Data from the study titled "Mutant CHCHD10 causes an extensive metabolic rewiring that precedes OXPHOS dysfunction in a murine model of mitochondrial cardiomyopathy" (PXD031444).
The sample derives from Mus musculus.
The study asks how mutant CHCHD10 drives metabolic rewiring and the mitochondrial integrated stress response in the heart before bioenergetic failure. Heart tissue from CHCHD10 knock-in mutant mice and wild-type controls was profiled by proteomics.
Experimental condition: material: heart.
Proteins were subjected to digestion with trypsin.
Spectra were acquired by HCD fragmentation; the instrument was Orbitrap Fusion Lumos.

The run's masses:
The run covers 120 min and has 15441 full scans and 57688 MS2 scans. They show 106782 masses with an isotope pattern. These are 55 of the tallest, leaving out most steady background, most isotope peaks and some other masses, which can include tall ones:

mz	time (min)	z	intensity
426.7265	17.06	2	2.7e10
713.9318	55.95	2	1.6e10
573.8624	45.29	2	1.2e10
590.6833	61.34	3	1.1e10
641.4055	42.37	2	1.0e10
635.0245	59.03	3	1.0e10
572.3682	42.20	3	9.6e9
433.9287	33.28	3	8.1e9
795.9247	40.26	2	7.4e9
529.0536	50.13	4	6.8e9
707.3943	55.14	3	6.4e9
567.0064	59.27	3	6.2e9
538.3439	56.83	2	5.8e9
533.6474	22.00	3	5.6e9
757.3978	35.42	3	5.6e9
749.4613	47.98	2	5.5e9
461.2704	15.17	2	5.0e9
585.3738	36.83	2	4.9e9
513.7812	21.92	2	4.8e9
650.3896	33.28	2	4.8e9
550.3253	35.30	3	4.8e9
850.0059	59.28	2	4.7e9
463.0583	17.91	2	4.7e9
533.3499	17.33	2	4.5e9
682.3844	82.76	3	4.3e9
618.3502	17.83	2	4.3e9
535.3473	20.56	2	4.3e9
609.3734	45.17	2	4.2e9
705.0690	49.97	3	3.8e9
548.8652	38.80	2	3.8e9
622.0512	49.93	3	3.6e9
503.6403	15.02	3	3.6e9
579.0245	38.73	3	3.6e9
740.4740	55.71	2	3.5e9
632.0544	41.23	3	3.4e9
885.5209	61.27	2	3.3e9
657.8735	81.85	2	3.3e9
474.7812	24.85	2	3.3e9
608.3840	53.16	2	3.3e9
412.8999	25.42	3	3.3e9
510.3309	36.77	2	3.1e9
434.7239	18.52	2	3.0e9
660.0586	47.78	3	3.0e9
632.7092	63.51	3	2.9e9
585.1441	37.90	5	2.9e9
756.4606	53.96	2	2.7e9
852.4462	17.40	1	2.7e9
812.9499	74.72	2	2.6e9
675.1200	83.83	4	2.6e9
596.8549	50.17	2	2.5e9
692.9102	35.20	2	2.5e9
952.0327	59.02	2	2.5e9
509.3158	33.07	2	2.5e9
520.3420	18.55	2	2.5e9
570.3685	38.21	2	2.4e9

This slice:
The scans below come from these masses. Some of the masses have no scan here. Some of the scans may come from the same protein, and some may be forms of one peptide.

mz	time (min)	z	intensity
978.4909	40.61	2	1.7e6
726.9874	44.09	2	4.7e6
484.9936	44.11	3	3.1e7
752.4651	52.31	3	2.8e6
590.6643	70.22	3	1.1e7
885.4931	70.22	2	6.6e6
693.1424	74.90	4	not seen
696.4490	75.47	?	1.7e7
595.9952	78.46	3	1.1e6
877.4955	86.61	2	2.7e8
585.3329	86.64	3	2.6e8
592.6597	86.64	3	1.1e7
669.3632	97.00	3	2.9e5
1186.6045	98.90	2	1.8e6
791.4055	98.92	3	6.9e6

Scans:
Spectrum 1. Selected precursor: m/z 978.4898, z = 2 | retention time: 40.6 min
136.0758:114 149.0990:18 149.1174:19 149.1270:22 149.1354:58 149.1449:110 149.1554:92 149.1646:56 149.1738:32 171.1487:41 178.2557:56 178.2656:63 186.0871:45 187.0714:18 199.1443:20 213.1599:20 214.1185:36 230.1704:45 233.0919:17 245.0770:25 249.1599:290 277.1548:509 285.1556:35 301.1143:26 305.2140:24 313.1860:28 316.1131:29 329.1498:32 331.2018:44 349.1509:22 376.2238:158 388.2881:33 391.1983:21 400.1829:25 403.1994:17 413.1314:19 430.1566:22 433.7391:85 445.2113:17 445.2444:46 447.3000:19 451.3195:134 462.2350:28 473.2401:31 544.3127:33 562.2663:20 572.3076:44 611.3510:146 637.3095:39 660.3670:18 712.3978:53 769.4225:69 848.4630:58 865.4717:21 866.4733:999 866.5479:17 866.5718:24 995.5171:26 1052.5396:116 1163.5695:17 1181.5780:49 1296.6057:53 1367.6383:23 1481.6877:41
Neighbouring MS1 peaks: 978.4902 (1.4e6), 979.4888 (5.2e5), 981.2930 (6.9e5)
Potential peptides:
#1 YLVVNADEGEPGTC(+57.02)K(+304.21), probability 99%
Source protein: NADH dehydrogenase [ubiquinone] flavoprotein 1, mitochondrial (Ndufv1, Q91YT0)
Interpreted peaks:
136.08	immonium Y
171.15	VV-CO internal
186.09	NA internal
187.07	AD internal
199.14	VV internal
213.16	LV internal
214.12	VN internal
245.08	DE internal
249.16	a2
277.15	b2
285.16	VNA internal
301.11	NAD internal
305.21	intact tag
313.19	VVN internal
316.11	ADE internal
376.22	b3
400.18	VNAD internal
430.16	NADE internal
451.32	y1
572.31	b5-NH3
611.35	y2
660.37	b6
712.40	y3
769.42	y4
848.46	y5-H2O
866.47	y5
995.52	y6
1052.54	y7
1163.57	y8-H2O
1181.58	y8
1296.61	y9
1367.64	y10
1481.69	y11

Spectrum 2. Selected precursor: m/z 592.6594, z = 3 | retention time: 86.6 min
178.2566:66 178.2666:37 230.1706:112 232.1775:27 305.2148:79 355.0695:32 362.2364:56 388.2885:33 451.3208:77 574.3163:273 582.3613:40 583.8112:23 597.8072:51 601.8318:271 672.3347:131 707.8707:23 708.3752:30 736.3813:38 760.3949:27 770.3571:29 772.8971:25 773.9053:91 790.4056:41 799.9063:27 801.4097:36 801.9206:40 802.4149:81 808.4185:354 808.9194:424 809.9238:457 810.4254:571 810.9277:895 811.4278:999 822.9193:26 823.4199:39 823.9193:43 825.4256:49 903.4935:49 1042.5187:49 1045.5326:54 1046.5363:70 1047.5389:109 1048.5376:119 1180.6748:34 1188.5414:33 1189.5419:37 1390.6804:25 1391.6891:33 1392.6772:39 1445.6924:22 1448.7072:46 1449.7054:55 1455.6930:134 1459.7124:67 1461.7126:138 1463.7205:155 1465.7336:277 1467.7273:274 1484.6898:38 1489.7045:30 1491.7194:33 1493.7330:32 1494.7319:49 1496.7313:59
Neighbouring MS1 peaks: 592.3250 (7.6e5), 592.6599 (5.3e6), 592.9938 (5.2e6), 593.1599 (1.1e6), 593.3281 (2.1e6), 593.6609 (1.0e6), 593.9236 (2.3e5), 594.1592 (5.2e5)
Potential peptides:
#1 (+304.21)-GPDWILGEMK(+304.21) with a sodium ion in place of a proton (+21.982 Da) (unlocalised), probability 40%
Source protein: NADH dehydrogenase [ubiquinone] flavoprotein 1, mitochondrial (Ndufv1, Q91YT0), if the peptide is right
Interpreted peaks:
305.21	intact tag
362.24	b1
451.32	y1
574.32	b3
582.36	y2
601.83	y7++
707.87	y9++
708.38	y9++ iso1
760.39	b4
790.41	y4
903.49	y5

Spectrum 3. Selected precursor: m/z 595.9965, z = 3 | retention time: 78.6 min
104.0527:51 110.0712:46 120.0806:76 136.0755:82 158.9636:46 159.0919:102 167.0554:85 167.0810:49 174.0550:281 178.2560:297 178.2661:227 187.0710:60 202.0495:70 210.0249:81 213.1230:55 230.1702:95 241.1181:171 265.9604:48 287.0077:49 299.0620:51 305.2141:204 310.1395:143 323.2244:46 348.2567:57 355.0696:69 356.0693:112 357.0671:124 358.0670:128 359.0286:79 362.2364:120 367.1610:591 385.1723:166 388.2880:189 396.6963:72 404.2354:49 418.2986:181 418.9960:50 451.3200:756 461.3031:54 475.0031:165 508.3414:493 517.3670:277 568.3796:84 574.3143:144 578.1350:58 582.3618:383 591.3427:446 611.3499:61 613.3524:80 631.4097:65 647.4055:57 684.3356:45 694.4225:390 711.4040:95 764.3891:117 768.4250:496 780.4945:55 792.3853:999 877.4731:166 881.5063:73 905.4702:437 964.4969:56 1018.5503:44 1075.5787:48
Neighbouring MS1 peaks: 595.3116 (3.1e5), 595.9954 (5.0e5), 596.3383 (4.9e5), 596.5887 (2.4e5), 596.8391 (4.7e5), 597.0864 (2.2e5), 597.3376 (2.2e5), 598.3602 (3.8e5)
Potential peptides:
#1 (+304.21)-GPDW(+31.99)ILGEMK(+304.21), probability 90%
Source protein: NADH dehydrogenase [ubiquinone] flavoprotein 1, mitochondrial (Ndufv1, Q91YT0)
Interpreted peaks:
104.05	immonium M
159.09	immonium W
305.21	intact tag
362.24	b1
451.32	y1
574.31	b3
582.36	y2
711.40	y3
764.39	a4
768.43	y4
792.39	b4
877.47	a5
881.51	y5
905.47	b5
1018.55	b6
1075.58	b7

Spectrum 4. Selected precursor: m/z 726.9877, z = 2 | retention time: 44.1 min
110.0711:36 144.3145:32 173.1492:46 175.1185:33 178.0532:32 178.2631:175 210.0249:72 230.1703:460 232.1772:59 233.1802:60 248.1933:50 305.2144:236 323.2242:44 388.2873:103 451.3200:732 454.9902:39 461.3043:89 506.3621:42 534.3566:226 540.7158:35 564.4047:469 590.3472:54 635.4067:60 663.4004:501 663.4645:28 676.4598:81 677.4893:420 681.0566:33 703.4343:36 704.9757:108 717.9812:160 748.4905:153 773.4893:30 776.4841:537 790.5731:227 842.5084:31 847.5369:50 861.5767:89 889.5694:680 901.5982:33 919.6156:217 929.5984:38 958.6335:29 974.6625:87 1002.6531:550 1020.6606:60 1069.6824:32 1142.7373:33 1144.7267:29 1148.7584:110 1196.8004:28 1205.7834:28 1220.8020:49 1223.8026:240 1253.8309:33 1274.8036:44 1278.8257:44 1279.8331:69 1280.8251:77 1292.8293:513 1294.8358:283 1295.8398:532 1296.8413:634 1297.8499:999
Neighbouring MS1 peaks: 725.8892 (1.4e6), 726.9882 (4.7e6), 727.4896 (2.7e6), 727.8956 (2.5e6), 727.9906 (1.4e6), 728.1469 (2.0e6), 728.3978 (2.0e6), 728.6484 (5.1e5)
Potential peptides:
#1 TK(+304.21)EILLK(+304.21), probability 98%
Source protein: NADH dehydrogenase [ubiquinone] flavoprotein 1, mitochondrial (Ndufv1, Q91YT0) (or a close relative)
Interpreted peaks:
305.21	intact tag
451.32	y1
506.36	a2
534.36	b2
564.40	y2
635.41	a3
663.40	b3
676.46	y6++
677.49	y3
717.98	prec-H2O++
748.49	a4
776.48	b4
790.57	y4
861.58	a5
889.57	b5
901.60	y5-H2O
919.62	y5
974.66	a6
1002.65	b6

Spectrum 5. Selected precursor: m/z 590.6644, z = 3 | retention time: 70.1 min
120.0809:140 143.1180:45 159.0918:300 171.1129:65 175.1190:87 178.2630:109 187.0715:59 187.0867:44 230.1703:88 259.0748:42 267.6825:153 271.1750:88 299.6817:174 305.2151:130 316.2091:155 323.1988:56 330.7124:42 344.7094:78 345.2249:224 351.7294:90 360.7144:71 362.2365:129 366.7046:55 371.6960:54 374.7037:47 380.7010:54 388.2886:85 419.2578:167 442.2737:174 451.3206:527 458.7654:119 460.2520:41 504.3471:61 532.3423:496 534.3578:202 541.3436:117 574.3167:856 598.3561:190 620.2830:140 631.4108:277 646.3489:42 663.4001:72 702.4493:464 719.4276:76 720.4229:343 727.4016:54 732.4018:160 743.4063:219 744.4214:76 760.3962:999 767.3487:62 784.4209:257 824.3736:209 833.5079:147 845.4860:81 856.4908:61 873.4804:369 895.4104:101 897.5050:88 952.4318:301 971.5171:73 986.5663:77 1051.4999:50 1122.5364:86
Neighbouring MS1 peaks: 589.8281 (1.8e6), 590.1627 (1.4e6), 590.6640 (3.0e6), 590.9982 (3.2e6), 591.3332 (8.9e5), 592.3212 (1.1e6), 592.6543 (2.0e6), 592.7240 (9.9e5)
Against scan 3, the neutral mass is about 16.00 Da lighter. Shared peaks include scan 3's b1, b3 and y1.
Potential peptides:
#1 (+304.21)-GPDWILGEM(+15.99)K(+304.21), probability 99%
Source protein: NADH dehydrogenase [ubiquinone] flavoprotein 1, mitochondrial (Ndufv1, Q91YT0)
Interpreted peaks:
159.09	immonium W
267.68	y2-CH4SO++
299.68	y2++
305.22	intact tag
362.24	b1
451.32	y1
534.36	y2-CH4SO
574.32	b3
598.36	y2
663.40	y3-CH4SO
720.42	y4-CH4SO
727.40	y3
732.40	a4
760.40	b4
784.42	y4
833.51	y5-CH4SO
845.49	a5
873.48	b5
897.51	y5
986.57	b6
Further peaks fit a co-eluting peptide: (+304.21)-HVFIDLPTLQER (3+), giving y1 175.12, b2 541.34, y5 646.35, y6 743.41, y7 856.49, y8 971.52

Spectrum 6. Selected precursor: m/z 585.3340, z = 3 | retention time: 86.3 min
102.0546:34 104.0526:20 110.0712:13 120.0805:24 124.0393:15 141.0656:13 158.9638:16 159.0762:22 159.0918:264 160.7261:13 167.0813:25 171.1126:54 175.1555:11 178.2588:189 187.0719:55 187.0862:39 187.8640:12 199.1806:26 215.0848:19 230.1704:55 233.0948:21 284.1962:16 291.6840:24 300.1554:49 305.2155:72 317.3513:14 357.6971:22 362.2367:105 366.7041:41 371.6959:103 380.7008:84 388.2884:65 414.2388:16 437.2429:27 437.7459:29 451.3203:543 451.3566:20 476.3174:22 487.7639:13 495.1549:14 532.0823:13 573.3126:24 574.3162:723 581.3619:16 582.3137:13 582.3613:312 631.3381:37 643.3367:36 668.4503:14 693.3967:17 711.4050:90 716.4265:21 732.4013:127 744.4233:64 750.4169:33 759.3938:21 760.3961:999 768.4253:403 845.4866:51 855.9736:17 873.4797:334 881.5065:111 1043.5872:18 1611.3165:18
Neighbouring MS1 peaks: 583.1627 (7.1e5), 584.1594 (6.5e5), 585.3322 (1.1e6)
Relative to scan 5, the neutral mass is about 15.99 Da lighter. Recurring here: that scan's b1, b3, b4, b5 and y1. Shifted by that mass, divided by the ion's charge: that scan's y2 to 582.36, y2++ to 291.68, y3 to 711.41, y4 to 768.43, y5 to 881.51.
Potential peptides:
#1 (+304.21)-GPDWILGEMK(+304.21), probability 99%
Source protein: NADH dehydrogenase [ubiquinone] flavoprotein 1, mitochondrial (Ndufv1, Q91YT0)
Interpreted peaks:
102.05	immonium E
104.05	immonium M
159.08	GE-CO internal
159.09	immonium W
171.11	LG internal
187.07	GE internal
284.20	ILG internal
291.68	y2++
300.16	LGE internal
305.22	intact tag
362.24	b1
451.32	y1
574.32	b3
582.36	y2
693.40	y3-H2O
711.41	y3
732.40	a4
750.42	y4-H2O
760.40	b4
768.43	y4
845.49	a5
873.48	b5
881.51	y5
1043.59	b7

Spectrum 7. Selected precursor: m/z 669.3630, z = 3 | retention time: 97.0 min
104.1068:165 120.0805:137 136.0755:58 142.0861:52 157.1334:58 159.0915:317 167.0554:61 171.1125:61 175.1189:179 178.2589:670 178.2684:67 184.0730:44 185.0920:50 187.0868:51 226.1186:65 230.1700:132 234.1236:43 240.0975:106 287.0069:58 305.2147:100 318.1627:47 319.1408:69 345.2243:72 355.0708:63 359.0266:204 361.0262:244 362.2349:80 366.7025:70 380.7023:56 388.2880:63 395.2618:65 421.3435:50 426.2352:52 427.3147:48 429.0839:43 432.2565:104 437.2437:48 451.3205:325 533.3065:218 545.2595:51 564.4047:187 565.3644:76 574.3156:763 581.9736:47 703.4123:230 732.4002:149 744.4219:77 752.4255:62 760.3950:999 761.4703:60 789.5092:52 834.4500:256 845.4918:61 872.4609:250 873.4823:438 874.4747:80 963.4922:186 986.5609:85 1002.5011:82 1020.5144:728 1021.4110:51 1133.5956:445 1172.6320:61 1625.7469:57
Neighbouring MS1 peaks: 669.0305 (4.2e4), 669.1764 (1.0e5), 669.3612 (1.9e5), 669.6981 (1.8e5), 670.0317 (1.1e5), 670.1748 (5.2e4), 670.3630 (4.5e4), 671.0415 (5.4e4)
Relative to scan 6, the neutral mass is about 252.09 Da heavier. The peaks in common include that scan's b1, b3, b4 and b5. Shifted by that mass: that scan's y1 to 703.41 (y6 here), y2 to 834.45 (y7 here), y3 to 963.49 (y8 here), y4 to 1020.51 (y9 here), y5 to 1133.60 (y10 here).
Potential peptides:
#1 (+304.21)-GPDWILGEMK(+42.01)TSGLR, probability 90%
Source protein: NADH dehydrogenase [ubiquinone] flavoprotein 1, mitochondrial (Ndufv1, Q91YT0)
Interpreted peaks:
159.09	immonium W
171.11	LG internal
175.12	y1
305.21	intact tag
345.22	y3
362.23	b1
432.26	y4
533.31	y5
574.32	b3
703.41	y6
732.40	a4
760.40	b4
834.45	y7
873.48	b5
963.49	y8
986.56	b6
1002.50	y9-H2O
1020.51	y9
1133.60	y10
1172.63	b8

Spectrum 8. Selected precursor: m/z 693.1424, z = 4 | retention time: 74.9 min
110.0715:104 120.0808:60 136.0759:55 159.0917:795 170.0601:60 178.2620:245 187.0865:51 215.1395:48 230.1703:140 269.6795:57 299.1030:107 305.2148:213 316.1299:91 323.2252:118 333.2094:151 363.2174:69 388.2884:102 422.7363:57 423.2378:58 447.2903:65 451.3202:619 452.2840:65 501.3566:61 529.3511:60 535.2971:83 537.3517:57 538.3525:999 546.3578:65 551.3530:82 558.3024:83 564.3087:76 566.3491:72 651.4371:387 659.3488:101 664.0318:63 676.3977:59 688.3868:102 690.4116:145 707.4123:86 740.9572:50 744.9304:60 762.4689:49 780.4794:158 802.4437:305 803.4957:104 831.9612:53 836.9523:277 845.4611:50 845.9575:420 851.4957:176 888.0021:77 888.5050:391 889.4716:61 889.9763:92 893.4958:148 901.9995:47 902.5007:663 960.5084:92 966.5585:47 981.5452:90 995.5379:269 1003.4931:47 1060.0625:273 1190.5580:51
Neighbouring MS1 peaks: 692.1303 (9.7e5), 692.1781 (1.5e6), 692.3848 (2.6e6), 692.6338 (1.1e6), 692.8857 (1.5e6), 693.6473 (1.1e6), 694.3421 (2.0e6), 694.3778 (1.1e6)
Potential peptides:
#1 FVK(+304.21)GDARPAEIDSLWEISK(+304.21), probability 99%
Source protein: NADH dehydrogenase [ubiquinone] flavoprotein 1, mitochondrial (Ndufv1, Q91YT0)
Interpreted peaks:
120.08	immonium F
159.09	immonium W
269.68	y2++
305.21	intact tag
316.13	WE internal
451.32	y1
535.30	b12+++
538.35	y2
564.31	b13+++
651.44	y3
664.03	b15+++
676.40	K(+304.21)GDA internal
688.39	b10++
744.93	b11++
762.47	y4-H2O
780.48	y4
802.44	b12++
836.95	b13-H2O++
845.96	b13++
851.50	b5
893.50	b14-H2O++
902.50	b14++
966.56	y5
995.54	b15++
1060.06	b16++

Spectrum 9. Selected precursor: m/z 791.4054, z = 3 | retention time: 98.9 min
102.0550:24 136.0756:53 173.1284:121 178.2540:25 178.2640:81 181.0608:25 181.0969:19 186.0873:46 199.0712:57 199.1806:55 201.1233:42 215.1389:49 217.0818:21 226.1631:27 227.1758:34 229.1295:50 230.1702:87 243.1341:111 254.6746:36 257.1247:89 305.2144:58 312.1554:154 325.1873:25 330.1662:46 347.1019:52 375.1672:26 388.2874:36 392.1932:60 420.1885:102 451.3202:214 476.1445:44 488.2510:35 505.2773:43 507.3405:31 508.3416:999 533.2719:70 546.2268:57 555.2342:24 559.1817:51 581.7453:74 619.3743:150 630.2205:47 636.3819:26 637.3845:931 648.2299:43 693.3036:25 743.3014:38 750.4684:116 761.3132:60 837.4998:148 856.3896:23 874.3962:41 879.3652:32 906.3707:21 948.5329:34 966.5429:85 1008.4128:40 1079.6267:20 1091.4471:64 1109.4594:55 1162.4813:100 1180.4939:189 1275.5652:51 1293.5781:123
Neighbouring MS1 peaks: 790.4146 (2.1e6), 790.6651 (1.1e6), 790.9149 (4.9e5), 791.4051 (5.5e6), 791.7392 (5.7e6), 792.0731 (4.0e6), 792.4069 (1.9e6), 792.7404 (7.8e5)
Potential peptides:
#1 GAGAYIC(+57.02)GEETALIESIEGK(+304.21), probability 99%
Source protein: NADH dehydrogenase [ubiquinone] flavoprotein 1, mitochondrial (Ndufv1, Q91YT0)
Interpreted peaks:
102.06	immonium E
136.08	immonium Y
173.13	SI-CO internal
186.09	b3
199.07	ES-H2O internal
199.18	LI-CO internal
201.12	SI internal
215.14	IE-CO internal
217.08	ES internal
226.16	y1++
227.18	LI internal
229.13	a4
243.13	IE internal
254.67	y2++
257.12	b4
305.21	intact tag
312.16	IES-H2O internal
330.17	IES internal
347.10	C(+57.02)GE internal
392.19	a5
420.19	b5
451.32	y1
476.14	C(+57.02)GEE internal
505.28	a6
508.34	y2
533.27	b6
619.37	y3-H2O
637.38	y3
693.30	b7
750.47	y4
837.50	y5
879.37	b9
948.53	y6-H2O
966.54	y6
1008.41	b10
1079.63	y7
1091.45	b11-H2O
1109.46	b11
1162.48	b12-H2O
1180.49	b12
1275.57	b13-H2O
1293.58	b13

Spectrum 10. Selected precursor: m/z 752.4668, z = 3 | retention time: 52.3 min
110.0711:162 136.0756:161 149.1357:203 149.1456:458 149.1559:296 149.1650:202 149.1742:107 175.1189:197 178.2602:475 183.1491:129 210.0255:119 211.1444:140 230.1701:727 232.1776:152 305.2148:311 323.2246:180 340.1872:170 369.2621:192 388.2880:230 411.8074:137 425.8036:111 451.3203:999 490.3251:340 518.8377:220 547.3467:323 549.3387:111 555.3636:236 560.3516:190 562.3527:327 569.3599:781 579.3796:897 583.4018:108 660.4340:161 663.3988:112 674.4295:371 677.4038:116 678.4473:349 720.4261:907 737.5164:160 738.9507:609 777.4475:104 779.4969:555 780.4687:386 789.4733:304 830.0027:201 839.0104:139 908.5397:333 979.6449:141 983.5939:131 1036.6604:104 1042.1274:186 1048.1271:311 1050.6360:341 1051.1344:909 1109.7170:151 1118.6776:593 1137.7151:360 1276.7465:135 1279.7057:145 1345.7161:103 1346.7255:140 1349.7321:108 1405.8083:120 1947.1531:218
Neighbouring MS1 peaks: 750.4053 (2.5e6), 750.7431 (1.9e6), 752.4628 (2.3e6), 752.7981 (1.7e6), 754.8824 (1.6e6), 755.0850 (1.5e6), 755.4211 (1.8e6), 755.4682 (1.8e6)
Potential peptides:
#1 (+304.21)-K(+304.21)IEGTPLETVQK(+304.21), probability 99%
Source protein: NADH dehydrogenase [ubiquinone] 1 beta subcomplex subunit 3 (Ndufb3, Q9CQZ6)
Interpreted peaks:
183.15	PL-CO internal
211.14	PL internal
305.21	intact tag
340.19	PLE internal
369.26	b1++
425.80	b2++
451.32	y1
490.33	b3++
518.84	b4++
560.35	b5-H2O++
562.35	y2-NH3
569.36	b5++
579.38	y2
660.43	y3-H2O
674.43	b7++
678.45	y3
737.52	b1
738.95	b8++
779.50	y4
780.47	b9-H2O++
789.47	b9++
830.00	b10-H2O++
839.01	b10++
908.54	y5
979.64	b3
1036.66	b4
1109.72	a5
1118.68	y7
1137.72	b5
1276.75	y9

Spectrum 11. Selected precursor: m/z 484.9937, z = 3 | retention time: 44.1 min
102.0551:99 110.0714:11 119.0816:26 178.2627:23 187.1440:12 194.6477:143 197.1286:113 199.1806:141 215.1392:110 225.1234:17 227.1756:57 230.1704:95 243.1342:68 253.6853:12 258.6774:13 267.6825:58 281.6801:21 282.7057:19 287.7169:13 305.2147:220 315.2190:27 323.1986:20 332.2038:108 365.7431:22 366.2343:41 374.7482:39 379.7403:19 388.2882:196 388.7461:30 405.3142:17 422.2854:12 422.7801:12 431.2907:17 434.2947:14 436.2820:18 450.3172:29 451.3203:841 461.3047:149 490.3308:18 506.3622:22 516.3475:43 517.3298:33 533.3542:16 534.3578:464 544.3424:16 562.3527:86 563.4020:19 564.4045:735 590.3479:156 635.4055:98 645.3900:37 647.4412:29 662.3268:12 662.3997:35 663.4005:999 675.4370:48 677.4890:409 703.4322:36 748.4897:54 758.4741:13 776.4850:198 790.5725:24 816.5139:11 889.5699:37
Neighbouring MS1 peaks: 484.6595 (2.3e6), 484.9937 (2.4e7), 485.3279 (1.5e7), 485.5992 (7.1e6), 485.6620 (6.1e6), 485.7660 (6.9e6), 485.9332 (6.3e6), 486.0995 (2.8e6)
The same neutral mass as scan 4, at another charge and at about the same time. The peaks in common include scan 4's b2, b3, b4, b5, y1, y2, y3 and y4.
Potential peptides:
#1 TK(+304.21)EILLK(+304.21), probability 95%
Source protein: NADH dehydrogenase [ubiquinone] flavoprotein 1, mitochondrial (Ndufv1, Q91YT0) (or a close relative)
Interpreted peaks:
102.06	immonium E
199.18	IL-CO internal
215.14	EI-CO internal
225.12	EI-H2O internal
227.18	IL internal
243.13	EI internal
258.68	b2-H2O++
267.68	b2++
282.71	y2++
305.21	intact tag
323.20	b3-H2O++
332.20	b3++
379.74	b4-H2O++
388.75	b4++
434.29	y1-NH3
436.28	b5-H2O++
451.32	y1
506.36	a2
516.35	b2-H2O
517.33	b2-NH3
534.36	b2
544.34	K(+304.21)E-H2O internal
562.35	K(+304.21)E internal
564.40	y2
635.41	a3
645.39	b3-H2O
663.40	b3
675.44	K(+304.21)EI internal
677.49	y3
748.49	a4
758.47	b4-H2O
776.49	b4
790.57	y4
889.57	b5

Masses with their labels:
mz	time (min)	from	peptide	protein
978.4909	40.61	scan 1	YLVVNADEGEPGTC(+57.02)K(+304.21)	Ndufv1
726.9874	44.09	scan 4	TK(+304.21)EILLK(+304.21)	Ndufv1 (or a close relative)
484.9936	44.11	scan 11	TK(+304.21)EILLK(+304.21)	Ndufv1 (or a close relative)
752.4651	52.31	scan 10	(+304.21)-K(+304.21)IEGTPLETVQK(+304.21)	Ndufb3
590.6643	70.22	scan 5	(+304.21)-GPDWILGEM(+15.99)K(+304.21)	Ndufv1
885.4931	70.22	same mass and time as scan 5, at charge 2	(+304.21)-GPDWILGEM(+15.99)K(+304.21)	Ndufv1
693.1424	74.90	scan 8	FVK(+304.21)GDARPAEIDSLWEISK(+304.21)	Ndufv1
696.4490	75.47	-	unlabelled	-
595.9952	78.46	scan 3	(+304.21)-GPDW(+31.99)ILGEMK(+304.21)	Ndufv1
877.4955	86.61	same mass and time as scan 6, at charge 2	(+304.21)-GPDWILGEMK(+304.21)	Ndufv1
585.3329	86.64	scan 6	(+304.21)-GPDWILGEMK(+304.21)	Ndufv1
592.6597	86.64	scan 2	(+304.21)-GPDWILGEMK(+304.21) + a sodium ion in place of a proton (+21.982 Da) (site open) (only a guess)	Ndufv1, if the peptide is right
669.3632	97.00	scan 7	(+304.21)-GPDWILGEMK(+42.01)TSGLR	Ndufv1
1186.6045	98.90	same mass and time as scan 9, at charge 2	GAGAYIC(+57.02)GEETALIESIEGK(+304.21)	Ndufv1
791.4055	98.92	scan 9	GAGAYIC(+57.02)GEETALIESIEGK(+304.21)	Ndufv1

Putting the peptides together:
- Scans 1, 3, 4, 5, 6, 7, 8, 9 and 11: 6 peptides of NADH dehydrogenase [ubiquinone] flavoprotein 1, mitochondrial (Ndufv1, Q91YT0). These scans cover residues 65-86, 112-126, 200-219 and 399-417 of its 464 residues. 1 of the peptides could also come from a close relative. Scan 2 may belong here too.